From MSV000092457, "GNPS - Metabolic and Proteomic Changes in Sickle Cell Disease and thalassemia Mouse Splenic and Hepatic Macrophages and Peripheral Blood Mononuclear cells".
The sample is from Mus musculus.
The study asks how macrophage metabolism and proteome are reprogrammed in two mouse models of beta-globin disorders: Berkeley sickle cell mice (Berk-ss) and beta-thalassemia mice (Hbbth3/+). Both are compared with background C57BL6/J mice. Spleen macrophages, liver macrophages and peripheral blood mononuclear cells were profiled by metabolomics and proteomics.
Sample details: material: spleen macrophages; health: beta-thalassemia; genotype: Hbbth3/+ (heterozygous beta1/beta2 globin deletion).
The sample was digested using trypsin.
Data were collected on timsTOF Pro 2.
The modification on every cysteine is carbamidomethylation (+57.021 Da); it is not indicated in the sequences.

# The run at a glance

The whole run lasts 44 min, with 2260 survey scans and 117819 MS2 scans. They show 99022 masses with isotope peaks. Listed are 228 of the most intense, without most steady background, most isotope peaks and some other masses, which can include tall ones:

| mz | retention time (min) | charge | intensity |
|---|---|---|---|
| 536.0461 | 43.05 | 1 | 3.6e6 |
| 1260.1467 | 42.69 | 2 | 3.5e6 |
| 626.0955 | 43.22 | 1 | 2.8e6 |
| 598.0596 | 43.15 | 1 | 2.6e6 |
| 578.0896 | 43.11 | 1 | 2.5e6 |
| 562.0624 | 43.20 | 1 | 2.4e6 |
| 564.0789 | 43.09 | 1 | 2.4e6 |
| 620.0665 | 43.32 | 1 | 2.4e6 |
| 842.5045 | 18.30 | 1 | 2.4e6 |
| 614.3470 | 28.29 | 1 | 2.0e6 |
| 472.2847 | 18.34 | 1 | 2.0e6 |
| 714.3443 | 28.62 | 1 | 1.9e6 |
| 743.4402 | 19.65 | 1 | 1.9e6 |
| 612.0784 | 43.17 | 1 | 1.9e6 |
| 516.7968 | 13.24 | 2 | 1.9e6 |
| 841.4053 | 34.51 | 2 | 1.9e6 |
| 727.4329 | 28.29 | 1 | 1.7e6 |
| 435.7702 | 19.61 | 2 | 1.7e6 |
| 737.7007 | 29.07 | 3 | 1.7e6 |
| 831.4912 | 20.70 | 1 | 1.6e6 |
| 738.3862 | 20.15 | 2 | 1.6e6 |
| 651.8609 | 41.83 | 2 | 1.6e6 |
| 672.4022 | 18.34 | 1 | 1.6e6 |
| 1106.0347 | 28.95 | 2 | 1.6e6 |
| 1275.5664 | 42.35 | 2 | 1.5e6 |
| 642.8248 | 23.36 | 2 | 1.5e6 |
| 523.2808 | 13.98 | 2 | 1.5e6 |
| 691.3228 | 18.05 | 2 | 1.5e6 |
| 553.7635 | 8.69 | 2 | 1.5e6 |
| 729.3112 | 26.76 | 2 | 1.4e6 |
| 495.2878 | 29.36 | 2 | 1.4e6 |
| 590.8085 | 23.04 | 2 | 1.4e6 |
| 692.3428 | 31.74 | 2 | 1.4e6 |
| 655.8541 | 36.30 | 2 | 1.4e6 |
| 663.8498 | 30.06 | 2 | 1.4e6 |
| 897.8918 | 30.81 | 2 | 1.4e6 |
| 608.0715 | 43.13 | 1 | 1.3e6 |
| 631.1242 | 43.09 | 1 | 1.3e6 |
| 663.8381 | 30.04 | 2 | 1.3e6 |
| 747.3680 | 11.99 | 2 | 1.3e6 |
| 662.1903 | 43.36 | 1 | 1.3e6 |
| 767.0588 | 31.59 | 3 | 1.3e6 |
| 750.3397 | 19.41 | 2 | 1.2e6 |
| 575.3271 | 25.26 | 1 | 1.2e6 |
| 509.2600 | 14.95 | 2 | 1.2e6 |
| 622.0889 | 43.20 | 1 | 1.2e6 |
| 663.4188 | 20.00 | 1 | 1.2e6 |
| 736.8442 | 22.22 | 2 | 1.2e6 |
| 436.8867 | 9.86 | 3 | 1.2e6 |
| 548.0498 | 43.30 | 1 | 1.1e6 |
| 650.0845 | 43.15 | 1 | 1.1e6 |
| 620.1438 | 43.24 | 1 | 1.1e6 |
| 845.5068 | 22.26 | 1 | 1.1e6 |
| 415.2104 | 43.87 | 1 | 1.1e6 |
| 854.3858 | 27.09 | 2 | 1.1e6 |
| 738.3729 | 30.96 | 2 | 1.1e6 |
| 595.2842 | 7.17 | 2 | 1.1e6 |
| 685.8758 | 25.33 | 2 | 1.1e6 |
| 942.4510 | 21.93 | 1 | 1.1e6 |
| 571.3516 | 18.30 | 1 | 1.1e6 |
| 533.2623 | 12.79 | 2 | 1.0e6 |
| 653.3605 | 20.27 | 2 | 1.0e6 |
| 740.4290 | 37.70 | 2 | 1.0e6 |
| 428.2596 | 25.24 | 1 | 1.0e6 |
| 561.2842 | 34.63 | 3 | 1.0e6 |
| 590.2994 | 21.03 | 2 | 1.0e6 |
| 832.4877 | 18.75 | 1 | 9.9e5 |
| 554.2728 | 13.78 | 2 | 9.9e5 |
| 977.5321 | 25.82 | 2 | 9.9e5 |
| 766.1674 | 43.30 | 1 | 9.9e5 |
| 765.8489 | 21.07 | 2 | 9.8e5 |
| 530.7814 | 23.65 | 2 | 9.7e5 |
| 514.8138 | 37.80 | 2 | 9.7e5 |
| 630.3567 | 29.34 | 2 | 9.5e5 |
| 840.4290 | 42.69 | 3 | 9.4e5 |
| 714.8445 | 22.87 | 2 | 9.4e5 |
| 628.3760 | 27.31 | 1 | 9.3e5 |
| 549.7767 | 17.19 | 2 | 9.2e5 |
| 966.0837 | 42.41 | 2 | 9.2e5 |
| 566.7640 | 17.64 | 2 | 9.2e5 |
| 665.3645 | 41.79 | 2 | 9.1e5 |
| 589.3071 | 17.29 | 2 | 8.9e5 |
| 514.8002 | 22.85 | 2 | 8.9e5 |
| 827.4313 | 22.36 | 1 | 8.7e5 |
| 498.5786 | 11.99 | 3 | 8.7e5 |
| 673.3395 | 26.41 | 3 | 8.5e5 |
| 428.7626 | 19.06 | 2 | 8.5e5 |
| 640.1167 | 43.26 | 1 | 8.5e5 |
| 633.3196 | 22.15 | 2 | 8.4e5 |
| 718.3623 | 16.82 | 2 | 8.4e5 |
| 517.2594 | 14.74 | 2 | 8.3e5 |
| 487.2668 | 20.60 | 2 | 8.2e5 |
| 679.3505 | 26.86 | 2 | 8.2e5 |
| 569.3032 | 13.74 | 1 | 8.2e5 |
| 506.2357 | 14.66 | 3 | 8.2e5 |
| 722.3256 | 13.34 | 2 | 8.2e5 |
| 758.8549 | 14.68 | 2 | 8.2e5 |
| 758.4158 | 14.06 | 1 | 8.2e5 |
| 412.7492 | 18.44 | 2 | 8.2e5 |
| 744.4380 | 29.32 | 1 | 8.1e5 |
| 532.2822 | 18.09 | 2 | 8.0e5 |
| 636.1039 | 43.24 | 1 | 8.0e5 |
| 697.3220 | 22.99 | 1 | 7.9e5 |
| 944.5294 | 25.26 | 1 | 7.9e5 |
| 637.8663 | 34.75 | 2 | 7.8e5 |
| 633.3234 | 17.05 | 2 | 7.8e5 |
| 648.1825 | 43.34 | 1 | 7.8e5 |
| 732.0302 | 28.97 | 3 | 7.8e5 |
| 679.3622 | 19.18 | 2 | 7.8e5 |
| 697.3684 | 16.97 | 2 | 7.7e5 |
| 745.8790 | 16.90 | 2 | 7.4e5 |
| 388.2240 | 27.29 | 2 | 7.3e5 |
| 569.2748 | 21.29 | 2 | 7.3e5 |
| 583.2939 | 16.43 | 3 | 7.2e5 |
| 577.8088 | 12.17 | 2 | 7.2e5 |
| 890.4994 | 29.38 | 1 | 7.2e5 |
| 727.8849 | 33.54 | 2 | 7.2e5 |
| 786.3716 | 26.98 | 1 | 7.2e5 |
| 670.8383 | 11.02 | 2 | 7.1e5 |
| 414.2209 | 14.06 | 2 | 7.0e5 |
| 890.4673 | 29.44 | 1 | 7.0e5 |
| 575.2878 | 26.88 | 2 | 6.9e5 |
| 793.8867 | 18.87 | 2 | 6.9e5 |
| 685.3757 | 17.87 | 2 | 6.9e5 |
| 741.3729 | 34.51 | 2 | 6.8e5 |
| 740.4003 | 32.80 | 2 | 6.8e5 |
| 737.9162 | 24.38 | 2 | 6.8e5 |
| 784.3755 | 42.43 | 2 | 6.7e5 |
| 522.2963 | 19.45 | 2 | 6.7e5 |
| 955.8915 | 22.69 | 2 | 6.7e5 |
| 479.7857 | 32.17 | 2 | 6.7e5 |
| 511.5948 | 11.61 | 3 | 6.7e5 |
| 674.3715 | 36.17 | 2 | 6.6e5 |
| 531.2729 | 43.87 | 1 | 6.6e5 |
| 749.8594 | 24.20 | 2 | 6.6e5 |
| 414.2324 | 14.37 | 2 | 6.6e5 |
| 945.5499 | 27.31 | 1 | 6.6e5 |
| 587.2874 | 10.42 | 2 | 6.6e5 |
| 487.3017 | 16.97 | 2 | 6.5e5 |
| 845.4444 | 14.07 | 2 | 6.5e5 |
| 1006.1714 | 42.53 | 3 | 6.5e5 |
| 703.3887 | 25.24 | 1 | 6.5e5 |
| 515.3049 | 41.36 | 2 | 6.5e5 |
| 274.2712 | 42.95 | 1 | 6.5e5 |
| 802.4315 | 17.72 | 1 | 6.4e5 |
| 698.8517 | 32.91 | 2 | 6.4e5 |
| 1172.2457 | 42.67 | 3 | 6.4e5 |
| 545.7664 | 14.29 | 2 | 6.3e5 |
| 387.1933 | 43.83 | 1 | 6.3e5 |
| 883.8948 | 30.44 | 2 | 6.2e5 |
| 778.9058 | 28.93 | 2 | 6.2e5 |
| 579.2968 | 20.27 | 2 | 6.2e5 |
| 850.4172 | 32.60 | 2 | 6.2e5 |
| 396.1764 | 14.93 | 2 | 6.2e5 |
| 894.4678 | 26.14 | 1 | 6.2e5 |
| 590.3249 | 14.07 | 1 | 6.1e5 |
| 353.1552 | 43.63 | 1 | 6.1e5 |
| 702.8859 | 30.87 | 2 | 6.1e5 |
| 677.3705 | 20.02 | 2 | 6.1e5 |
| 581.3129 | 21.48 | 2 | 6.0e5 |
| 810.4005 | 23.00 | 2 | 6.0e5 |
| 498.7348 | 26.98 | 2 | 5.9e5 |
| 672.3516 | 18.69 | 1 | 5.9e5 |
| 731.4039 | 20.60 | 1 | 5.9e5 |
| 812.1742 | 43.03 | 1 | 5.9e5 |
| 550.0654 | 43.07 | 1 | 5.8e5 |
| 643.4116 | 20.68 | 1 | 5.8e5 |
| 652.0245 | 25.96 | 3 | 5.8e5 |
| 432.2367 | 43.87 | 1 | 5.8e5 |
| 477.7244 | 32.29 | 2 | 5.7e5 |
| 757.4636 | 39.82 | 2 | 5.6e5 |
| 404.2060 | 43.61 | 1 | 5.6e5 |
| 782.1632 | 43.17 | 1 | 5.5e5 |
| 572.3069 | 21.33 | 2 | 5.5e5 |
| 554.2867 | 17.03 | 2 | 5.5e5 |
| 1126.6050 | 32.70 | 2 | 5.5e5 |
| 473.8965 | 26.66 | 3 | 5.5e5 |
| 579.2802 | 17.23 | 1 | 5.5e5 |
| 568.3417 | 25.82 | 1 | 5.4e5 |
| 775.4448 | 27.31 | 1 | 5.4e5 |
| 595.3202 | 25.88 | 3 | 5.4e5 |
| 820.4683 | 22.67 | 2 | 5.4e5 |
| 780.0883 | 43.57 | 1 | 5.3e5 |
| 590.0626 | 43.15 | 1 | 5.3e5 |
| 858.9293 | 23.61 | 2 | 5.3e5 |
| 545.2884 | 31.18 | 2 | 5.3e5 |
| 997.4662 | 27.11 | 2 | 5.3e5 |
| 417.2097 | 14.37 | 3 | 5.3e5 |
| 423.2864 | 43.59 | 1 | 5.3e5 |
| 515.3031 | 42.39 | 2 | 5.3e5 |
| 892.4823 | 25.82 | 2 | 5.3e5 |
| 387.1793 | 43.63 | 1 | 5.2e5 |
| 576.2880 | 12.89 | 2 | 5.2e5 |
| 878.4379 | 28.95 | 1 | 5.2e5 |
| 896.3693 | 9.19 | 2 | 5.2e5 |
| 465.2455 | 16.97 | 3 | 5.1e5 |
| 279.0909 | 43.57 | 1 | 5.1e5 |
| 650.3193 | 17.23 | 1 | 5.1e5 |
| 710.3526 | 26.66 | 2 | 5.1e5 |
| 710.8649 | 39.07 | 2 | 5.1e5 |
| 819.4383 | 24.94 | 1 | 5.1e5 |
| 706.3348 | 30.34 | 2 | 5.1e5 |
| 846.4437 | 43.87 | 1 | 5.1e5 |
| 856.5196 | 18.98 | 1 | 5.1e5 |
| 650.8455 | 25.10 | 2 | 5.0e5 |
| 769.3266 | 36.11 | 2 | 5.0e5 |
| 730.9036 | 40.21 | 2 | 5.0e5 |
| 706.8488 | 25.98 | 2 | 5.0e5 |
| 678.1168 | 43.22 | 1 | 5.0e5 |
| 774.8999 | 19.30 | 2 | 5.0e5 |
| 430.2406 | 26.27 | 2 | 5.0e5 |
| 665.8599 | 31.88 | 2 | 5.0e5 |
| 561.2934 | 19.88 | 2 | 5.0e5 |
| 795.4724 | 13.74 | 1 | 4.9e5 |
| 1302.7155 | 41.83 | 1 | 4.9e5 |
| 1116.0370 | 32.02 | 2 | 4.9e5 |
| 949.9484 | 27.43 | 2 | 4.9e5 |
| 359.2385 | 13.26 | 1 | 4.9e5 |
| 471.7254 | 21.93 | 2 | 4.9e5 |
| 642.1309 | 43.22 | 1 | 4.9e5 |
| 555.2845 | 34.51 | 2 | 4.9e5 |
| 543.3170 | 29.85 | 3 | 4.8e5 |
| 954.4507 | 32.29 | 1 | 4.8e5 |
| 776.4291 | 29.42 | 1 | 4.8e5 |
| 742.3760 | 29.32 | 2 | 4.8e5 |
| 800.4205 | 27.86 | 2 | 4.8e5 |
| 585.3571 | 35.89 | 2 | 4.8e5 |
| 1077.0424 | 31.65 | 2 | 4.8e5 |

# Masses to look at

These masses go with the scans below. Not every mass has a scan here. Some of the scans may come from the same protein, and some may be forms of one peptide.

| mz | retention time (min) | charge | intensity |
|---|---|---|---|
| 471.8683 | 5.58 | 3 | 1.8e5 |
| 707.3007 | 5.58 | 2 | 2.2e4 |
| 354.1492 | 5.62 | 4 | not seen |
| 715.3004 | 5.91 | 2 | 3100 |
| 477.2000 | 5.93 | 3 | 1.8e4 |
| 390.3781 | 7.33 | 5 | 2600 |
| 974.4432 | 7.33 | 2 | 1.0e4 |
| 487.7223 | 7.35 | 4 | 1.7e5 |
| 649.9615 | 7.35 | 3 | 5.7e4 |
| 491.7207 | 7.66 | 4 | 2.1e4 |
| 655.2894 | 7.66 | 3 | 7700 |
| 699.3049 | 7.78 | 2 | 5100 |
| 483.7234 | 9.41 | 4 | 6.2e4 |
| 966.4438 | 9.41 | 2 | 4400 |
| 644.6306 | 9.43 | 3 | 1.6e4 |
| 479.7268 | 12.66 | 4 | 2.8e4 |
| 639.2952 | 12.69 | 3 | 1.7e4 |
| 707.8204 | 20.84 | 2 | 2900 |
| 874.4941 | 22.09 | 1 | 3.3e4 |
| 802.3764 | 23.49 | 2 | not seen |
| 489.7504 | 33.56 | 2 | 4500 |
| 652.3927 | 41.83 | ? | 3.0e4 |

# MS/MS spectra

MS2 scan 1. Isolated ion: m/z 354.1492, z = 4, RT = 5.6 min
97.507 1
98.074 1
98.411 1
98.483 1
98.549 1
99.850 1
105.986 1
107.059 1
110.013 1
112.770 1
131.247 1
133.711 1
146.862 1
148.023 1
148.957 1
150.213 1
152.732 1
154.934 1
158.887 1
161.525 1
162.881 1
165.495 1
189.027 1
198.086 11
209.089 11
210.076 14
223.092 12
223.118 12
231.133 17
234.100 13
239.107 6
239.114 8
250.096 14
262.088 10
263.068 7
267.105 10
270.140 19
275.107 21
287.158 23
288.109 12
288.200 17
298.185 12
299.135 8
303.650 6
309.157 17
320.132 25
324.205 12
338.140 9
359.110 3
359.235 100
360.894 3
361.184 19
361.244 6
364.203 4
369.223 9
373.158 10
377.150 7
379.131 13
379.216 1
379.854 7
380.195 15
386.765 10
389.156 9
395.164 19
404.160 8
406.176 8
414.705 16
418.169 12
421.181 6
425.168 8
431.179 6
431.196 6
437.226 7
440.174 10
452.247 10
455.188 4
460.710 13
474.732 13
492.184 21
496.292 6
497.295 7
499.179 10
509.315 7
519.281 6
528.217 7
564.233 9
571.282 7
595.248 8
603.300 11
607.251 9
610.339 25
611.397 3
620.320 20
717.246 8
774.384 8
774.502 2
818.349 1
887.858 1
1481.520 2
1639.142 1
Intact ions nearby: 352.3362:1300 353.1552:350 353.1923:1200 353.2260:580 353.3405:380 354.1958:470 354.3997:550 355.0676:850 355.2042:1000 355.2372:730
Ion assignments:
mz,ion
288.200,y2
359.235,y3
496.292,y4
610.339,y6
267.105,b2
338.140,b3
395.164,b4
198.086,b4 2+
320.132,b3-H2O
377.150,b4-H2O
492.184,b5-H2O
239.114,a2
Call: HEAGDM[+15.9949]M[+15.9949]GGHAIR
Confidence: fairly high

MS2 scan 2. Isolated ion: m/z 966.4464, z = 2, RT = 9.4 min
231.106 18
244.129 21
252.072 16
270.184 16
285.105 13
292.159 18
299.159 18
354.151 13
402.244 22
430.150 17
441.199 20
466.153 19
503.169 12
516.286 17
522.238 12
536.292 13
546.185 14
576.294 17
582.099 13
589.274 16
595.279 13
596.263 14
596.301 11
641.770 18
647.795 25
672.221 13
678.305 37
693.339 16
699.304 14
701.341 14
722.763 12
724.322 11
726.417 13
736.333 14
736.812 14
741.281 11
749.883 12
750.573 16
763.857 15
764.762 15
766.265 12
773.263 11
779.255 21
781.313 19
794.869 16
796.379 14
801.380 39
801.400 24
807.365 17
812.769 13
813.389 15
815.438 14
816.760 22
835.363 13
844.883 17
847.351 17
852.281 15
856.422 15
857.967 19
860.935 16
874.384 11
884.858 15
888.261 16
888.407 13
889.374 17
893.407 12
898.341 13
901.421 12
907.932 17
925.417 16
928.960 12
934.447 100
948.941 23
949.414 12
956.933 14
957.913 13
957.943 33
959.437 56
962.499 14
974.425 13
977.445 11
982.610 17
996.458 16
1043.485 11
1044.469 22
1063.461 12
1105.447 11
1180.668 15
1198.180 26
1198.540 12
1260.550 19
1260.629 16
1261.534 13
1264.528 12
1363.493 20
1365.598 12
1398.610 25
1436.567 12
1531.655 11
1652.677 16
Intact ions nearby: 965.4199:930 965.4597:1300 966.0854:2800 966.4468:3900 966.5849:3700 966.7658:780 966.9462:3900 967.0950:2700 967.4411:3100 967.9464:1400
Ion assignments:
mz,ion
888.407,y8
1260.550,y12
699.304,y13 2+
844.883,y15 2+
244.129,b3
801.380,b7
1044.469,b10
1436.567,b14
536.292,y5-NH3
996.458,y10-CH4SO
934.447,prec-CH4SO 2+
957.943,prec-NH3 2+
Call: SGVYKHEAGDMM[+15.9949]GGHAIR
Confidence: low
Lower-ranked matches: SGVYKHEAGDM[+15.9949]MGGHAIR [low]
Too few site-determining ions to place the modification firmly.

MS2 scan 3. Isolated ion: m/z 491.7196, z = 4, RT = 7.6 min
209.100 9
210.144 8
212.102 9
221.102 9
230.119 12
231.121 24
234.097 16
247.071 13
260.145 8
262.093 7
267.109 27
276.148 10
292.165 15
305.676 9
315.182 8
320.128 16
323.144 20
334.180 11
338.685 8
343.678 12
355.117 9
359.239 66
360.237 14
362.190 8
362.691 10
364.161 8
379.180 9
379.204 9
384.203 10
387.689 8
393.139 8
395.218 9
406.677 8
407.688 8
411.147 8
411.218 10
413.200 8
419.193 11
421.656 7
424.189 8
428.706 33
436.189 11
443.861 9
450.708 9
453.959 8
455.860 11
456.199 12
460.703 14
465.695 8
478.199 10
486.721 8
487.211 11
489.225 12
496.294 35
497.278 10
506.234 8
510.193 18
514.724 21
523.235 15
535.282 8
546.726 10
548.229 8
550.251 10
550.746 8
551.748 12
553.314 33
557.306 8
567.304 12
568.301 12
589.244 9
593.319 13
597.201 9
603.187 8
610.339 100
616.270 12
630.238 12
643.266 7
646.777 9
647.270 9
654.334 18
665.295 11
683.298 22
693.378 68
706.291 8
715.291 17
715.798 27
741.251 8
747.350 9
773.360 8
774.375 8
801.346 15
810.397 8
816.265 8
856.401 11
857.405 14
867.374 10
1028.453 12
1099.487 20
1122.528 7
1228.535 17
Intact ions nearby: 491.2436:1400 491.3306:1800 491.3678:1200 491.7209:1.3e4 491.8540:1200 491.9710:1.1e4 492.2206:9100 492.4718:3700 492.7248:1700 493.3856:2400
Compared with scan 1, this peptide measures about 550.28 Da heavier. The peaks in common include that scan's y3, y4 and y6.
Ion assignments:
mz,ion
359.239,y3
496.294,y4
553.314,y5
610.339,y6
305.676,y6 2+
773.360,y7
460.703,y8 2+
546.726,y10 2+
646.777,y12 2+
715.291,y13 2+
535.282,b5
706.291,b13 2+
593.319,y6-NH3
856.401,y8-CH4SO
428.706,y8-CH4SO 2+
1028.453,y10-CH4SO
514.724,y10-CH4SO 2+
1099.487,y11-CH4SO
683.298,y13-CH4SO 2+
654.334,b6-H2O
487.211,prec-H2O 4+
323.144,internal GGHA
379.204,internal GHAI
715.798,y13 2+ 13C
Call: SGVYKHEAGDM[+15.9949]M[+31.9898]GGHAIR
Confidence: fairly high

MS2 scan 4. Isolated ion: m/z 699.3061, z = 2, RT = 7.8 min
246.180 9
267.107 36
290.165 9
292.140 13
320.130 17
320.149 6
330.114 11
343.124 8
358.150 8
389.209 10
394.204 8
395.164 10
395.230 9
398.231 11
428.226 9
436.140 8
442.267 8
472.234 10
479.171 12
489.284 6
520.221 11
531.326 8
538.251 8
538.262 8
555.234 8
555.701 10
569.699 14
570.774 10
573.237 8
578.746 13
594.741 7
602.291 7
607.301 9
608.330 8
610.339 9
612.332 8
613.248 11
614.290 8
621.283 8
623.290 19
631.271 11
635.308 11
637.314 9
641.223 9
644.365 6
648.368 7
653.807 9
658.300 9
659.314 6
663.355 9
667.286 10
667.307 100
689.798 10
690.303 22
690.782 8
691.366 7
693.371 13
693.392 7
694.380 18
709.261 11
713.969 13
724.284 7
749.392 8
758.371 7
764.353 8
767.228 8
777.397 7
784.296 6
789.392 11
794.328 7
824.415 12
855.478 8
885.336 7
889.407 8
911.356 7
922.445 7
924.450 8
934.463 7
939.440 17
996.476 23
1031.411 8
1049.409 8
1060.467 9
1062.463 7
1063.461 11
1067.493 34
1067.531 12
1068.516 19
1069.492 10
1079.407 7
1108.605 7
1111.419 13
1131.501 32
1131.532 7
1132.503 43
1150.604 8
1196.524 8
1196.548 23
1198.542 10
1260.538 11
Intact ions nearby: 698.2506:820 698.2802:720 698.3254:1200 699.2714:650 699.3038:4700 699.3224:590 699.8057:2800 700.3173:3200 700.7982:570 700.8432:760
Against scan 1, this peptide measures about 15.97 Da lighter. The peaks in common include that scan's b2, b4 and y6.
Ion assignments:
mz,ion
610.339,y6
1060.467,y10
1131.501,y11
1260.538,y12
267.107,b2
395.164,b4
641.223,b6
555.701,b11 2+
693.371,y7-CH4SO
824.415,y8-CH4SO
939.440,y9-CH4SO
1067.493,y11-CH4SO
1196.548,y12-CH4SO
320.130,b3-H2O
667.307,prec-CH4SO 2+
690.303,prec-H2O 2+
690.782,prec-NH3 2+
1132.503,y11 13C
Call: HEAGDMM[+15.9949]GGHAIR
Confidence: low
Lower-ranked matches: HEAGDM[+15.9949]MGGHAIR [low]
Too few site-determining ions to place the modification firmly.

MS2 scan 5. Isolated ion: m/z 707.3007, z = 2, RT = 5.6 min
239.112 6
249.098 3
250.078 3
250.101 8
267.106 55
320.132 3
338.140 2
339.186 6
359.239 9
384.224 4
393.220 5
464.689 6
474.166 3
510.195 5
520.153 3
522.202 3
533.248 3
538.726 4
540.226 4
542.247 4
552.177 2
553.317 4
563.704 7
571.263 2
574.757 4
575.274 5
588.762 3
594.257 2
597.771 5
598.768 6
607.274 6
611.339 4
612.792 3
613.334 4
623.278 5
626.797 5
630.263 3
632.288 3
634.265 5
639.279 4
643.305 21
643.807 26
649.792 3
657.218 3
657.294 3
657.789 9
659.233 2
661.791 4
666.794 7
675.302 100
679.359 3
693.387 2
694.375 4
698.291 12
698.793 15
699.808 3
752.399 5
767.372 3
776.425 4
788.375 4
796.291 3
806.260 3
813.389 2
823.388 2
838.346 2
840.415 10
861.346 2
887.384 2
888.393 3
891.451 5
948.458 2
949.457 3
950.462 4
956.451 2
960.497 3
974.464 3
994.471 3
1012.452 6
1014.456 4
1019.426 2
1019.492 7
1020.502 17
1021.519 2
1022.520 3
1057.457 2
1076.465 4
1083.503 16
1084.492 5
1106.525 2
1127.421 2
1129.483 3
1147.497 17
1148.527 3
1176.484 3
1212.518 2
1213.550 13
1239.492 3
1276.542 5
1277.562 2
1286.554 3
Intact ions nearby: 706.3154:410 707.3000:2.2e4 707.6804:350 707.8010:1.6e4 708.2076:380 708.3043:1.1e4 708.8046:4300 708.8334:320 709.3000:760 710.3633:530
The same neutral mass as scan 1, in a different charge state and at about the same time. The peaks in common include that scan's b2, b3 and y3.
Ion assignments:
mz,ion
359.239,y3
553.317,y5
1019.426,y9
1076.465,y10
538.726,y10 2+
1147.497,y11
1276.542,y12
267.106,b2
338.140,b3
510.195,b5
657.218,b6
563.704,b11 2+
1239.492,b12
840.415,y8-CH4SO
887.384,y8-NH3
1083.503,y11-CH4SO
1129.483,y11-H2O
630.263,y12-NH3 2+
249.098,b2-H2O
320.132,b3-H2O
239.112,a2
675.302,prec-CH4SO 2+
698.291,prec-H2O 2+
698.793,prec-NH3 2+
Call: HEAGDM[+15.9949]M[+15.9949]GGHAIR
Confidence: high

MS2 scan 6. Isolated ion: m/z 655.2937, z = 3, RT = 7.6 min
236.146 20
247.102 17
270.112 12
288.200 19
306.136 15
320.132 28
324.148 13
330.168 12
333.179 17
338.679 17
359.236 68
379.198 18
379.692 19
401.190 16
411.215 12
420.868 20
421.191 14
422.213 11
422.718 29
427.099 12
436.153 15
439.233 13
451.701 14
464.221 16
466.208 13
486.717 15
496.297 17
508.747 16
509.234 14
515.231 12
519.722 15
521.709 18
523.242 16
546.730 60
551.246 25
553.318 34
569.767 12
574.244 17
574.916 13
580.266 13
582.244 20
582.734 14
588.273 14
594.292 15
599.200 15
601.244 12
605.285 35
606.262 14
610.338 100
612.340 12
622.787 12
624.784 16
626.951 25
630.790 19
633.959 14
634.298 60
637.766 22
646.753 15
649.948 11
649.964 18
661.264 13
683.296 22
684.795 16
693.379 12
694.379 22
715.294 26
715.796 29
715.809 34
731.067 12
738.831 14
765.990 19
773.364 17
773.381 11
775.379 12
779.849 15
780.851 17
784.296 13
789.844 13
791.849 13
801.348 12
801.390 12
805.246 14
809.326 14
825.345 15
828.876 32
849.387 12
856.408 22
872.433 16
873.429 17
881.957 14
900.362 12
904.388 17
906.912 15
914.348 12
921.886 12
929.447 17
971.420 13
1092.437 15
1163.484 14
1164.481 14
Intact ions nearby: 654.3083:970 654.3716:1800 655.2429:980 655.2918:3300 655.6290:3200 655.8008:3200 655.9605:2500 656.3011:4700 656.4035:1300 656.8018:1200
Same neutral mass as scan 3, at another charge and at about the same time. A modification may sit on another residue here, which would move the fragments between the two sites. Recurring here: that scan's y3, y4, y5, y6, y10 2+ and y13 2+.
Ion assignments:
mz,ion
288.200,y2
359.236,y3
496.297,y4
553.318,y5
610.338,y6
379.198,y7 2+
1092.437,y10
546.730,y10 2+
1163.484,y11
582.244,y11 2+
715.294,y13 2+
801.390,b7
401.190,b7 2+
872.433,b8
929.447,b9
693.379,y7-CH4SO
856.408,y8-CH4SO
637.766,y12-H2O 2+
683.296,y13-CH4SO 2+
633.959,prec-CH4SO 3+
715.796,y13 2+ 13C
873.429,b8 13C
1164.481,y11 13C
Call: SGVYKHEAGDM[+31.9898]M[+15.9949]GGHAIR
Confidence: fairly high

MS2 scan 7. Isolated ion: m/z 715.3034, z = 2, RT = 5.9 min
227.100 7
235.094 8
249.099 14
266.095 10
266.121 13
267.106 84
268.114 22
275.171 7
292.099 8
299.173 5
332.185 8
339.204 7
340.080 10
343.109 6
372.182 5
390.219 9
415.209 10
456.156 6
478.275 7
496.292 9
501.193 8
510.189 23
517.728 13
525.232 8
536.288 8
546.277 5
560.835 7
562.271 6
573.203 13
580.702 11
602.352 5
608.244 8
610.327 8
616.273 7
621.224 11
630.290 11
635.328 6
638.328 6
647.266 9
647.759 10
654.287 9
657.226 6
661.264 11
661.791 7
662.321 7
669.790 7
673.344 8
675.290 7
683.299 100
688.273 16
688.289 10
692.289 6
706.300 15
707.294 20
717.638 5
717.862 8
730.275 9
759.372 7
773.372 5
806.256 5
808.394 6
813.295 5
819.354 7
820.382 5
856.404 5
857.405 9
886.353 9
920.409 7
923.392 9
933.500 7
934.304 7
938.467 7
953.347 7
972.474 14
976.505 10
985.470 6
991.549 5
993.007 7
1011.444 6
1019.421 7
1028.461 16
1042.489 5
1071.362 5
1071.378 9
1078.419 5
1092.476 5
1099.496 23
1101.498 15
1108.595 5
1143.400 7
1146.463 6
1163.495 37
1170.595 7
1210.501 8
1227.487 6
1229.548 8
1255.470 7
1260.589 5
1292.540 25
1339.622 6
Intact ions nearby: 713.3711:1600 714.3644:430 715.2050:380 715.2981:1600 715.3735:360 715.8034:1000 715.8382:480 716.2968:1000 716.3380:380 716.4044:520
Relative to scan 5, this peptide measures about 16.01 Da heavier. Shared peaks include that scan's b2, b5 and b6. Moved by the same mass: scan 5's b12 to 1255.470, y10 to 1092.476, y11 to 1163.495, y12 to 1292.540.
Ion assignments:
mz,ion
496.292,y4
773.372,y7
920.409,y8
1092.476,y10
1163.495,y11
1292.540,y12
267.106,b2
510.189,b5
657.226,b6
934.304,b9
1071.362,b10
1255.470,b12
536.288,y5-NH3
856.404,y8-CH4SO
1028.461,y10-CH4SO
1099.496,y11-CH4SO
1146.463,y11-NH3
249.099,b2-H2O
1227.487,a12
683.299,prec-CH4SO 2+
706.300,prec-H2O 2+
Call: HEAGDM[+15.9949]M[+31.9898]GGHAIR
Confidence: fairly high

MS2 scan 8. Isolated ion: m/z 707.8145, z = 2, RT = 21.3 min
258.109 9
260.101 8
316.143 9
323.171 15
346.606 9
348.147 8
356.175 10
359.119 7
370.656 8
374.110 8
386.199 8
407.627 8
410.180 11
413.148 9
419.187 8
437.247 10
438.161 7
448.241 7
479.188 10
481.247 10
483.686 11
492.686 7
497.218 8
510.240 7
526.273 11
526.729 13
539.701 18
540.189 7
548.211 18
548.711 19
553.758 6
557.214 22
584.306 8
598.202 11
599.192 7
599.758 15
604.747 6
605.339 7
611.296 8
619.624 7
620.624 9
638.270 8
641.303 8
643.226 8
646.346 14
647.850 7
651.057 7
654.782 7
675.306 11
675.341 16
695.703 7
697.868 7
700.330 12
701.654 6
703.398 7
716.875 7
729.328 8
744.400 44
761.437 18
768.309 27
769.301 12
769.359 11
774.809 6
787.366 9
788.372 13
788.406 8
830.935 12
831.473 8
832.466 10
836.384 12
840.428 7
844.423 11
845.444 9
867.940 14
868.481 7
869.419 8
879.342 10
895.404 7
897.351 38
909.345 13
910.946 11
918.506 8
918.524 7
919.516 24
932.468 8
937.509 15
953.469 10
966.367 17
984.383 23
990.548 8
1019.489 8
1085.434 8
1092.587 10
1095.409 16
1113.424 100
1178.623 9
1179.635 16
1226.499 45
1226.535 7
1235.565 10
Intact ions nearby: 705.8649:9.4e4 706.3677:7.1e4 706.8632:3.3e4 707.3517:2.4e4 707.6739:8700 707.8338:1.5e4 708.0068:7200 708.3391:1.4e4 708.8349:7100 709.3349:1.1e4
Ion assignments:
mz,ion
598.202,b5
768.309,b7
897.351,b8
984.383,b9
492.686,b9 2+
1113.424,b10
557.214,b10 2+
1226.499,b11
879.342,b8-H2O
966.367,b9-H2O
483.686,b9-H2O 2+
1095.409,b10-H2O
548.211,b10-H2O 2+
548.711,b10-NH3 2+
604.747,b11-H2O 2+
654.782,b12-NH3 2+
1085.434,a10
Call: GENHCGIESEIVA
Confidence: high

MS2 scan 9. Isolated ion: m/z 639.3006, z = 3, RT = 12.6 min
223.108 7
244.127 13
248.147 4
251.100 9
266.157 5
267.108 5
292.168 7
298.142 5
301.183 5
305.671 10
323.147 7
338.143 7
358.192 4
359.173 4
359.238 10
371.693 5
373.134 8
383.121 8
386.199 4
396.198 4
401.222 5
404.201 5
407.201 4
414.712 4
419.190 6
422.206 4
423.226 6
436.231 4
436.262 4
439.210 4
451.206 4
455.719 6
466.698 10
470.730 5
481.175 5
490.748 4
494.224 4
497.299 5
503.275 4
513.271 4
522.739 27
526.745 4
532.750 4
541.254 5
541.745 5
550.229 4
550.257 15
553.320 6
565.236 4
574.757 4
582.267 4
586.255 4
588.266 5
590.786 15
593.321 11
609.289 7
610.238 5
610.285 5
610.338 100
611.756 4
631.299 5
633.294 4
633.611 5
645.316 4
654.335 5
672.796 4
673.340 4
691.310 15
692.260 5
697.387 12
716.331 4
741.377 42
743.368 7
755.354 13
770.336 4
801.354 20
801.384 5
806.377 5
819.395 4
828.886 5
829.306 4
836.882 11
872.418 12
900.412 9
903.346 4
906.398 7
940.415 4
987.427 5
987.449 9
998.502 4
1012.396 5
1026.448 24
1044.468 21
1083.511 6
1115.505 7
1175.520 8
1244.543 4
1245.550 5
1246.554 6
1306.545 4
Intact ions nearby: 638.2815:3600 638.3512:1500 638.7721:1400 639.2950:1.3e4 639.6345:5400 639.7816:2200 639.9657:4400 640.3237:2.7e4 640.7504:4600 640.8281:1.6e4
Relative to scan 3, the neutral mass is about 47.97 Da lighter. Recurring here: that scan's y3, y5, y6 and y6 2+. Moved by the same mass, divided by the ion's charge: that scan's y13 2+ to 691.310.
Ion assignments:
mz,ion
359.238,y3
553.320,y5
610.338,y6
305.671,y6 2+
741.377,y7
987.449,y9
494.224,y9 2+
1115.505,y11
1244.543,y12
691.310,y13 2+
755.354,y14 2+
836.882,y15 2+
610.285,y17 3+
244.127,b3
801.384,b7
872.418,b8
1044.468,b10
522.739,b10 2+
1175.520,b11
588.266,b11 2+
1306.545,b12
593.321,y6-NH3
906.398,y17-NH3 2+
654.335,b6-H2O
1026.448,b10-H2O
770.336,b15-H2O 2+
633.294,prec-H2O 3+
633.611,prec-NH3 3+
267.108,internal HE
323.147,internal GGHA
338.143,internal HEA
373.134,internal EAGD
1245.550,y12 13C
1246.554,y12 13C2
Call: SGVYKHEAGDMMGGHAIR
Confidence: high

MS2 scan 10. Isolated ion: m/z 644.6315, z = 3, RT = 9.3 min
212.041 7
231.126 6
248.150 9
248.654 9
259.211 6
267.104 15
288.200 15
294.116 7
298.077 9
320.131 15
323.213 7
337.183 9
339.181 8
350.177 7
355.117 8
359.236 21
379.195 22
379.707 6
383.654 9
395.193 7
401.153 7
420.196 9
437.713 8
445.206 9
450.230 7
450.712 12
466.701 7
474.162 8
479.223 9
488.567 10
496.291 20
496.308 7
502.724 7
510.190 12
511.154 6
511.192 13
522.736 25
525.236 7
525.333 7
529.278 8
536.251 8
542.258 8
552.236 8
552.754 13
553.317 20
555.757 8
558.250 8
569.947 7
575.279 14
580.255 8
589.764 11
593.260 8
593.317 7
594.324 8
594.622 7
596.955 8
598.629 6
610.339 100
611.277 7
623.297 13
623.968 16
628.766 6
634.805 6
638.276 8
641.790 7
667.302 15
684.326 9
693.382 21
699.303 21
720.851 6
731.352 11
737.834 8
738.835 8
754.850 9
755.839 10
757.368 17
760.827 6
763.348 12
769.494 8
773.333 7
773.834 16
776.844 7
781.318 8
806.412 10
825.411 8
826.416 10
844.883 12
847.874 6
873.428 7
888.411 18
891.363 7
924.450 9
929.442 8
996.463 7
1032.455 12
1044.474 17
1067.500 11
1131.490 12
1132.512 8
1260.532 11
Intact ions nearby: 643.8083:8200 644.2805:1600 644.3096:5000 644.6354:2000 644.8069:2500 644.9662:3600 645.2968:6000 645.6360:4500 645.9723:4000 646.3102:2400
Compared with scan 9, the neutral mass is about 15.99 Da heavier. Recurring here: scan 9's b10, b10 2+, y3, y5 and y6. Shifted by that mass, divided by the ion's charge: that scan's y7 to 757.368, y11 to 1131.490, y12 to 1260.532, y13 2+ to 699.303, y14 2+ to 763.348.
Ion assignments:
mz,ion
288.200,y2
359.236,y3
496.291,y4
248.654,y4 2+
553.317,y5
610.339,y6
757.368,y7
379.195,y7 2+
888.411,y8
1131.490,y11
1260.532,y12
699.303,y13 2+
763.348,y14 2+
844.883,y15 2+
929.442,b9
1044.474,b10
522.736,b10 2+
593.317,y6-NH3
996.463,y10-CH4SO
1067.500,y11-CH4SO
667.302,y13-CH4SO 2+
731.352,y14-CH4SO 2+
754.850,y14-NH3 2+
623.297,prec-CH4SO 3+
Call: SGVYKHEAGDMM[+15.9949]GGHAIR
Confidence: fairly high

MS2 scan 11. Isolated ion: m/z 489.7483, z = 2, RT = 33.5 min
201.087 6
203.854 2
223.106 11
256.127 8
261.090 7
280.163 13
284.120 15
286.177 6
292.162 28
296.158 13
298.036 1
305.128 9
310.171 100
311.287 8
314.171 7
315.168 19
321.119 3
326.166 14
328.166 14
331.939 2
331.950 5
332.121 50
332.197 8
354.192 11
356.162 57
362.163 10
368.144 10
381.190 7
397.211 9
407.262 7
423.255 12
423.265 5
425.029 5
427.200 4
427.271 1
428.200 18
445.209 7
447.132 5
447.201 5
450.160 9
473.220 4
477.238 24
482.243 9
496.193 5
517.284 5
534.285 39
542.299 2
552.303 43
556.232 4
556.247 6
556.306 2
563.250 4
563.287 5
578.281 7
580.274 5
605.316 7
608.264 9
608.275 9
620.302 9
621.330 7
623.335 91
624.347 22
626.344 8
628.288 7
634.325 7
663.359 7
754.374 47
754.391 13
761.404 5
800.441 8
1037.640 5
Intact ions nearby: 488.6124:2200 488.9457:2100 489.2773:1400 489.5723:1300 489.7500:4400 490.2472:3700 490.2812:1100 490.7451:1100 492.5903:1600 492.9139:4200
Ion assignments:
mz,ion
310.171,y2
423.265,y3
552.303,y4
623.335,y5
754.374,y6
356.162,b3
427.200,b4
556.247,b5
292.162,y2-H2O
534.285,y4-H2O
328.166,a3
201.087,internal AE
296.158,internal AEI-H2O
314.171,internal AEI
445.209,internal IMAE
Call: [-18.0106]-EIMAEIYK
Confidence: medium

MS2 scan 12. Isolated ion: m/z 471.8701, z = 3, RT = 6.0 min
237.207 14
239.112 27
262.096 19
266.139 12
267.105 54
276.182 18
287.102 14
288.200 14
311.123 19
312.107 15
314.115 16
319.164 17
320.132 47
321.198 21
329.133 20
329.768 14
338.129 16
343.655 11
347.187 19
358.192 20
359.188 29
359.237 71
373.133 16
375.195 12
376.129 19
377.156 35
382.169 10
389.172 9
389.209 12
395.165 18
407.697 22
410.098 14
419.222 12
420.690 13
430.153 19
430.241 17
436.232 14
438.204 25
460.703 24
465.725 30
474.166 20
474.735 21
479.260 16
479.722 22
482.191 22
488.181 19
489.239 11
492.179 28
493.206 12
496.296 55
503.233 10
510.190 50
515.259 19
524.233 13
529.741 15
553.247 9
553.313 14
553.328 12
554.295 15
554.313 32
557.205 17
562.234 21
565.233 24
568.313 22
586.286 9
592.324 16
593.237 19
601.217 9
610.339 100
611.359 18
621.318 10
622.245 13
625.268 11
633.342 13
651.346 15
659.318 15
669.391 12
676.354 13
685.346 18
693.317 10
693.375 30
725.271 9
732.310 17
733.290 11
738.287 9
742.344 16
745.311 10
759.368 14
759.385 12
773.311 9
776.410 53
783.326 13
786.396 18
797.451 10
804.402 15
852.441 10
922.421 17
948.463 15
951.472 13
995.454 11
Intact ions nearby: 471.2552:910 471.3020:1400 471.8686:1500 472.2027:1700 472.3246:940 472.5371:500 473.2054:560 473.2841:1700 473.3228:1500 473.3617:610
The same neutral mass as scan 5, at another charge and at about the same time. Shared peaks include scan 5's b2, b5, y3 and y5.
Ion assignments:
mz,ion
288.200,y2
359.237,y3
496.296,y4
553.313,y5
610.339,y6
267.105,b2
395.165,b4
510.190,b5
479.260,y4-NH3
693.375,y7-CH4SO
565.233,y11-H2O 2+
320.132,b3-H2O
377.156,b4-H2O
492.179,b5-H2O
239.112,a2
373.133,internal EAGD
Call: HEAGDM[+15.9949]M[+15.9949]GGHAIR
Confidence: high

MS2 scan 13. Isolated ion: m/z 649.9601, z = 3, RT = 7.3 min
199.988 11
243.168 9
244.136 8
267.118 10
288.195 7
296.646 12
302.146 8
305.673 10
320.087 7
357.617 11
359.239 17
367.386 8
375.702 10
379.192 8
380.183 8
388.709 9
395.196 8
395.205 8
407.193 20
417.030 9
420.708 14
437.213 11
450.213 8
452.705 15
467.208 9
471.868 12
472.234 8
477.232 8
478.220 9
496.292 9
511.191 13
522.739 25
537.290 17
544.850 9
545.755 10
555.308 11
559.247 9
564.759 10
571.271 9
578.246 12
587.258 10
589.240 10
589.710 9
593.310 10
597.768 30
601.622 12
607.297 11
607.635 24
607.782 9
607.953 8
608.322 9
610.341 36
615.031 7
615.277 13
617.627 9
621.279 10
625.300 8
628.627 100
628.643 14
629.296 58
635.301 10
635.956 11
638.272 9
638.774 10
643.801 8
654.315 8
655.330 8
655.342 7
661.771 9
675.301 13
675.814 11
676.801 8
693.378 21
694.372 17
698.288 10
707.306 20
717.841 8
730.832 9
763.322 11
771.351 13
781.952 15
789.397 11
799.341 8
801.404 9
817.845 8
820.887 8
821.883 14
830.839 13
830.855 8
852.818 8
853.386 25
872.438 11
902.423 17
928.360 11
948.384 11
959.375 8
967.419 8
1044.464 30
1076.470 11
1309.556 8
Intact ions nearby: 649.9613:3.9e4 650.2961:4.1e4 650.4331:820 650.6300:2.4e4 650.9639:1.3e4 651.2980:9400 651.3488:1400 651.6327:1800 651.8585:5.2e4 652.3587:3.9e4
Relative to scan 10, the neutral mass is about 15.99 Da heavier. Recurring here: scan 10's b10, b10 2+, y3, y4, y6 and y7 2+. Shifted by that mass, divided by the ion's charge: scan 10's y13 2+ to 707.306, y14 2+ to 771.351.
Ion assignments:
mz,ion
359.239,y3
496.292,y4
610.341,y6
305.673,y6 2+
379.192,y7 2+
452.705,y8 2+
1076.470,y10
638.774,y12 2+
707.306,y13 2+
771.351,y14 2+
902.423,y16 2+
407.193,b4
801.404,b7
872.438,b8
1044.464,b10
522.739,b10 2+
698.288,b13 2+
830.839,b16 2+
593.310,y6-NH3
693.378,y7-CH4SO
420.708,y8-CH4SO 2+
675.301,y13-CH4SO 2+
655.330,b6-NH3
587.258,b11-H2O 2+
628.627,prec-CH4SO 3+
395.205,internal KHE
Call: SGVYKHEAGDM[+15.9949]M[+15.9949]GGHAIR
Confidence: high

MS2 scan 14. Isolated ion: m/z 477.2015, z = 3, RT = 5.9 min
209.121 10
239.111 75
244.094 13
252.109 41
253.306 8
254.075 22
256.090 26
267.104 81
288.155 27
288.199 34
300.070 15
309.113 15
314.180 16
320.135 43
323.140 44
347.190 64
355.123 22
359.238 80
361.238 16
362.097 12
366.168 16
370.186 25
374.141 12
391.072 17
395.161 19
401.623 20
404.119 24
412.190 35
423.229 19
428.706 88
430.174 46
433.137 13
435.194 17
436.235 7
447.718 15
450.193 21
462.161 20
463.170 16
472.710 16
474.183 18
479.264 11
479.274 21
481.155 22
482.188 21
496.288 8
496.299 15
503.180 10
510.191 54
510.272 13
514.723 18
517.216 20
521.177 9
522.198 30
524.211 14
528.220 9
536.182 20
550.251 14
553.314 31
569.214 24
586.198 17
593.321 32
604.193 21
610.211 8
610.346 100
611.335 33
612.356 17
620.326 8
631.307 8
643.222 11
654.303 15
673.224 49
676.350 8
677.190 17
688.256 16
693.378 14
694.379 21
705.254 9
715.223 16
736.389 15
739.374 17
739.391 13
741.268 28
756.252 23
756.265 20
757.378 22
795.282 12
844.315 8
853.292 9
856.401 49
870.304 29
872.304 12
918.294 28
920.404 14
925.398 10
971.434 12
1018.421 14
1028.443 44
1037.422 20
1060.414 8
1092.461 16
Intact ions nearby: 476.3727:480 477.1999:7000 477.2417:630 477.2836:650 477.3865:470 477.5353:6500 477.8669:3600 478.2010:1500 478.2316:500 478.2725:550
Same neutral mass as scan 7, in a different charge state and at about the same time. A modification may sit on another residue here, which would move the fragments between the two sites. Recurring here: that scan's b2, b5, y4, y8 and y10.
Ion assignments:
mz,ion
288.199,y2
359.238,y3
496.299,y4
553.314,y5
610.346,y6
757.378,y7
920.404,y8
1092.461,y10
267.104,b2
395.161,b4
510.191,b5
673.224,b6
536.182,b10 2+
479.274,y4-NH3
593.321,y6-NH3
693.378,y7-CH4SO
856.401,y8-CH4SO
971.434,y9-CH4SO
1018.421,y9-NH3
320.135,b3-H2O
401.623,b7-H2O 2+
870.304,b9-CH4SO
239.111,a2
252.109,internal GGH
Call: HEAGDM[+31.9898]M[+15.9949]GGHAIR
Confidence: fairly high

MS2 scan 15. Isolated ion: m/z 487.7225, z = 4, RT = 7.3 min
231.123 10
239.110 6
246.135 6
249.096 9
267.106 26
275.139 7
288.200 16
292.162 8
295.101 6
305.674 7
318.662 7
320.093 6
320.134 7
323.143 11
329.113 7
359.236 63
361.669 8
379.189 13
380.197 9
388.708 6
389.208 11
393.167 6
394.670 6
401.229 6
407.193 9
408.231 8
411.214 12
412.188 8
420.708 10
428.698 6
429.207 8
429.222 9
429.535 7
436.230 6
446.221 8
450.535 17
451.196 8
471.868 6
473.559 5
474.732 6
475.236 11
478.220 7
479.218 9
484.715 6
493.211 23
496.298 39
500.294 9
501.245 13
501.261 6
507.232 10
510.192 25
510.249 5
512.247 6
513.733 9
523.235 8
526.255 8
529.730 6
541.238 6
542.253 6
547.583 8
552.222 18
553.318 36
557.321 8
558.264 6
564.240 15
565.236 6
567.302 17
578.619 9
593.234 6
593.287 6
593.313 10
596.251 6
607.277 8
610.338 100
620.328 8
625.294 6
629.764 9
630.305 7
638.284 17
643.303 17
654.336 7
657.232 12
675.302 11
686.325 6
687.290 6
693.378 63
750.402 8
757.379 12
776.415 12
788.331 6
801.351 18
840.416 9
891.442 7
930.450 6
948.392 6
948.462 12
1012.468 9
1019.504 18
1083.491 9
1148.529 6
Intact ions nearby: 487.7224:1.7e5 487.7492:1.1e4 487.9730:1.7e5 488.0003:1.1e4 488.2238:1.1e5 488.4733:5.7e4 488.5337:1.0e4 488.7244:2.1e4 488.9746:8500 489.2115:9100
Same neutral mass as scan 13, at another charge and at about the same time. Recurring here: scan 13's b4, y3, y4, y6, y6 2+ and y7 2+.
Ion assignments:
mz,ion
288.200,y2
359.236,y3
496.298,y4
553.318,y5
610.338,y6
305.674,y6 2+
757.379,y7
379.189,y7 2+
471.868,y13 3+
407.193,b4
596.251,b11 2+
593.313,y6-NH3
693.378,y7-CH4SO
529.730,y10-H2O 2+
1083.491,y11-CH4SO
565.236,y11-H2O 2+
629.764,y12-H2O 2+
654.336,b6-H2O
513.733,b10-H2O 2+
323.143,internal GGHA
429.222,internal YKH
558.264,internal YKHE
Call: SGVYKHEAGDM[+15.9949]M[+15.9949]GGHAIR
Confidence: fairly high

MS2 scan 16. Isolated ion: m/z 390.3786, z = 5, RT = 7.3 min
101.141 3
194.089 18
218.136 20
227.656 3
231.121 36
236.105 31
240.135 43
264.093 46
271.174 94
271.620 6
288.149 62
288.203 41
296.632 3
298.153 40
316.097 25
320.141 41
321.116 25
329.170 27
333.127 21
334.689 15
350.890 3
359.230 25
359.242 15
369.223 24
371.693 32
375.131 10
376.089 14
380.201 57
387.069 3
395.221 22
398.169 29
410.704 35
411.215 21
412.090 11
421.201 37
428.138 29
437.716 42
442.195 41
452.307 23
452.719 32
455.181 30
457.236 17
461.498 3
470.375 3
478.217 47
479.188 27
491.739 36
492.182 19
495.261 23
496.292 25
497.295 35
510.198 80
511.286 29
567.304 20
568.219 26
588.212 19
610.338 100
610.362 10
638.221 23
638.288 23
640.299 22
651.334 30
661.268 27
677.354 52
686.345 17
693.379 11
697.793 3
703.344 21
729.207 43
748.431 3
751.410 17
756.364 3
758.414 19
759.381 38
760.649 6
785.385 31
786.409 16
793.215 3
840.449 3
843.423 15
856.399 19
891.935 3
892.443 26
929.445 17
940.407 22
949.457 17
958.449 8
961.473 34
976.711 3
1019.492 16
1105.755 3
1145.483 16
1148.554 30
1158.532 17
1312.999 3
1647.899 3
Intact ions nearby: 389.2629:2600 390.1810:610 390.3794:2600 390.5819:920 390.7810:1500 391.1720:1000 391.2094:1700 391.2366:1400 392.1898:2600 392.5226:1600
Same neutral mass as scan 13, in a different charge state and at about the same time. Shared peaks include scan 13's y3, y4 and y6.
Ion assignments:
mz,ion
288.203,y2
359.242,y3
496.292,y4
610.338,y6
452.719,y8 2+
929.445,b9
271.174,y2-NH3
240.135,y4-NH3 2+
693.379,y7-CH4SO
661.268,b12-NH3 2+
Call: SGVYKHEAGDM[+15.9949]M[+15.9949]GGHAIR
Confidence: fairly high

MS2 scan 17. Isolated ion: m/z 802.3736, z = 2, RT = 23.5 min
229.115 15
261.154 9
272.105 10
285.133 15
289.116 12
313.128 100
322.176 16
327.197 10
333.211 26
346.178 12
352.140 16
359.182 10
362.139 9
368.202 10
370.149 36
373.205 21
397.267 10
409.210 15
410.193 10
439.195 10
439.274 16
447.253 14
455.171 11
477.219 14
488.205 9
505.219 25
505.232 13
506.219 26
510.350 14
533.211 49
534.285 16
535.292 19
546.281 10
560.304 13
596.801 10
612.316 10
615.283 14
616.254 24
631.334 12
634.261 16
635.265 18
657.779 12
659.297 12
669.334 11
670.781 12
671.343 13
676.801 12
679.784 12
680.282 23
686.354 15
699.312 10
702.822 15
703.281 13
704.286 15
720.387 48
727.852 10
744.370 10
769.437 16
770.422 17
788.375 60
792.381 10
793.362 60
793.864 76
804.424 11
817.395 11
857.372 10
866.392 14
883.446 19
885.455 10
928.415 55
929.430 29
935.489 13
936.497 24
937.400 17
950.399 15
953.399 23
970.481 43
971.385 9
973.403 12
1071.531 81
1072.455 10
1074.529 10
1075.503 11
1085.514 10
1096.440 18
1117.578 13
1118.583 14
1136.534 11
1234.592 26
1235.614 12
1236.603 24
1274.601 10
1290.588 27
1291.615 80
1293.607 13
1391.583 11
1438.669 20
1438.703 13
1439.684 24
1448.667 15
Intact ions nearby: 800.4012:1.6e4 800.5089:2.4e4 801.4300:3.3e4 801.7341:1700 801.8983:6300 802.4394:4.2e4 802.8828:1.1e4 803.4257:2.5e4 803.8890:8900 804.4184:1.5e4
Ion assignments:
mz,ion
333.211,y3
447.253,y4
534.285,y5
720.387,y7
883.446,y8
970.481,y9
1071.531,y10
1234.592,y11
1291.615,y12
1438.669,y13
313.128,b2
370.149,b3
533.211,b4
634.261,b5
971.385,b8
679.784,b12 2+
352.140,b3-H2O
616.254,b5-H2O
703.281,b6-H2O
670.781,b12-H2O 2+
285.133,a2
505.219,a4
793.362,prec-H2O 2+
793.864,prec-NH3 2+
1439.684,y13 13C
Call: [+27.9949]-HFGYTSYSVSNSVK
Confidence: fairly high

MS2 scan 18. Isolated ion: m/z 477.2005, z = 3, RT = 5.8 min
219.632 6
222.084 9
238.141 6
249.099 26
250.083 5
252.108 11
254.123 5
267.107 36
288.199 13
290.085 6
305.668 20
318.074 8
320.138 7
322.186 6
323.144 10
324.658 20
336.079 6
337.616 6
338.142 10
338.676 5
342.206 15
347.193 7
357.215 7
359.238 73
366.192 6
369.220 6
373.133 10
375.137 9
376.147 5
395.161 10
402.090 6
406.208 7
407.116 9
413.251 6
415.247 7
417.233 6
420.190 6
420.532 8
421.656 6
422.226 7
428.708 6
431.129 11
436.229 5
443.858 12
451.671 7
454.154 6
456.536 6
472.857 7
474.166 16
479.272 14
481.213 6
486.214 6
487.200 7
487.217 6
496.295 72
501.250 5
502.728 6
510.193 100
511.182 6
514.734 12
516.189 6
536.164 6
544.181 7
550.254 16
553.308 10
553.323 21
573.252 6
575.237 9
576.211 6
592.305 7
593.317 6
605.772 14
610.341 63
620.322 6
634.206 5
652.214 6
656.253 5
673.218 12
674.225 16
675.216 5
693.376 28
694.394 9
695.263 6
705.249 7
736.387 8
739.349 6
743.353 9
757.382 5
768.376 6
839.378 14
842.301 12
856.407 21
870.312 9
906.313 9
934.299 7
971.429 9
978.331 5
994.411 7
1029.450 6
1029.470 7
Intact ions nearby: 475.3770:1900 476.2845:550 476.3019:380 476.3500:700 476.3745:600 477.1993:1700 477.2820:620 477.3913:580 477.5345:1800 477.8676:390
The same precursor as scan 14 and at about the same time. Recurring here: that scan's b5, b6, y2, y3, y4, y5, y6 and y7.
Ion assignments:
mz,ion
288.199,y2
359.238,y3
496.295,y4
553.323,y5
610.341,y6
305.668,y6 2+
757.382,y7
267.107,b2
338.142,b3
395.161,b4
510.193,b5
673.218,b6
934.299,b9
342.206,y3-NH3
479.272,y4-NH3
593.317,y6-NH3
693.376,y7-CH4SO
856.407,y8-CH4SO
971.429,y9-CH4SO
573.252,y11-H2O 2+
249.099,b2-H2O
320.138,b3-H2O
252.108,internal GGH
322.186,internal HAI
323.144,internal GGHA
373.133,internal EAGD
Call: HEAGDM[+31.9898]M[+15.9949]GGHAIR
Confidence: fairly high

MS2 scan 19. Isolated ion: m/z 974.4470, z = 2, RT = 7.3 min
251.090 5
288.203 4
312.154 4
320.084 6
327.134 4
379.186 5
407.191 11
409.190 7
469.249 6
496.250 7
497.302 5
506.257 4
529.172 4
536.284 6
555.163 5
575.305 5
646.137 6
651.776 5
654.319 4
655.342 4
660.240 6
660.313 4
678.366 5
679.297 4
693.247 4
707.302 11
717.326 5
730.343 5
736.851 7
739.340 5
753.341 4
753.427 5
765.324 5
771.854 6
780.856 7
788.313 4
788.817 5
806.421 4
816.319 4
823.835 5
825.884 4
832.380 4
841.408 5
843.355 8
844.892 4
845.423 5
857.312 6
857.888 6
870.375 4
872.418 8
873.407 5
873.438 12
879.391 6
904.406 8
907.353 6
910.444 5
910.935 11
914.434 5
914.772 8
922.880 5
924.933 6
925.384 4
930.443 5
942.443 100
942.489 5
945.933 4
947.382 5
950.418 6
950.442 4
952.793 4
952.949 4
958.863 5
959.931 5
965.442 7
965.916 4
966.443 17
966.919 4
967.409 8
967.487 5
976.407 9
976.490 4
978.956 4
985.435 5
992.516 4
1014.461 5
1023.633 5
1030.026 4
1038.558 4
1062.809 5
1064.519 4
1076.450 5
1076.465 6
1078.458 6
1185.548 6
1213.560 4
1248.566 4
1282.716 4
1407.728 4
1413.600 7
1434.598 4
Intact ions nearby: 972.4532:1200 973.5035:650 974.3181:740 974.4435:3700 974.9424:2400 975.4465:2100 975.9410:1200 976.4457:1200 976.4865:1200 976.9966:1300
The same neutral mass as scan 13, at another charge and at about the same time. The peaks in common include scan 13's b4, b8, y10 and y13 2+.
Ion assignments:
mz,ion
288.203,y2
904.406,y8
1076.465,y10
1413.600,y13
707.302,y13 2+
407.191,b4
872.418,b8
536.284,y5-NH3
1434.598,b14-H2O
942.443,prec-CH4SO 2+
965.442,prec-H2O 2+
965.916,prec-NH3 2+
Call: SGVYKHEAGDM[+15.9949]M[+15.9949]GGHAIR
Confidence: fairly high

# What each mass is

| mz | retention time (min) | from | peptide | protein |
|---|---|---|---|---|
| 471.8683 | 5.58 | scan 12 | HEAGDM[+15.9949]M[+15.9949]GGHAIR | Ctsb |
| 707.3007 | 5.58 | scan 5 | HEAGDM[+15.9949]M[+15.9949]GGHAIR | Ctsb |
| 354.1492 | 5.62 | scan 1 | HEAGDM[+15.9949]M[+15.9949]GGHAIR | Ctsb |
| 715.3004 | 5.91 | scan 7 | HEAGDM[+15.9949]M[+31.9898]GGHAIR | Ctsb |
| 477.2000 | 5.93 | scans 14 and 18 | HEAGDM[+31.9898]M[+15.9949]GGHAIR | Ctsb |
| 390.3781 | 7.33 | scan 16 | SGVYKHEAGDM[+15.9949]M[+15.9949]GGHAIR | Ctsb |
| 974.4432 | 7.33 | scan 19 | SGVYKHEAGDM[+15.9949]M[+15.9949]GGHAIR | Ctsb |
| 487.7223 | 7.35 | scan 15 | SGVYKHEAGDM[+15.9949]M[+15.9949]GGHAIR | Ctsb |
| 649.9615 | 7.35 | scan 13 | SGVYKHEAGDM[+15.9949]M[+15.9949]GGHAIR | Ctsb |
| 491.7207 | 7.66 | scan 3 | SGVYKHEAGDM[+15.9949]M[+31.9898]GGHAIR | Ctsb |
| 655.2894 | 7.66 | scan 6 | SGVYKHEAGDM[+31.9898]M[+15.9949]GGHAIR | Ctsb |
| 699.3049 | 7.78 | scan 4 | HEAGDMM[+15.9949]GGHAIR (site uncertain) | Ctsb |
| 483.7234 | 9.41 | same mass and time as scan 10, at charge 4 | SGVYKHEAGDMM[+15.9949]GGHAIR | Ctsb |
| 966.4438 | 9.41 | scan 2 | SGVYKHEAGDMM[+15.9949]GGHAIR (site uncertain) | Ctsb |
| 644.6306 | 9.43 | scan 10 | SGVYKHEAGDMM[+15.9949]GGHAIR | Ctsb |
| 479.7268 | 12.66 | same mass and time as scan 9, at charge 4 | SGVYKHEAGDMMGGHAIR | Ctsb |
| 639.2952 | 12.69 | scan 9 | SGVYKHEAGDMMGGHAIR | Ctsb |
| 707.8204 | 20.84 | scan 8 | GENHCGIESEIVA | Ctsb |
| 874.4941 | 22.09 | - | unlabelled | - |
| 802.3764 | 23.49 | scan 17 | [+27.9949]-HFGYTSYSVSNSVK | Ctsb |
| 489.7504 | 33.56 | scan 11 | [-18.0106]-EIMAEIYK (uncertain) | Ctsb, if the peptide is right |
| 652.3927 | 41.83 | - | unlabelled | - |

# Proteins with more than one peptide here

- Scans 1, 2, 3, 4, 5, 6, 7, 8, 9, 10, 12, 13, 14, 15, 16, 17, 18 and 19: 4 peptides of Cathepsin B (Ctsb, P10605). These scans cover residues 224-237, 264-281 and 315-327 of its 339 residues. Scan 11 may belong here too.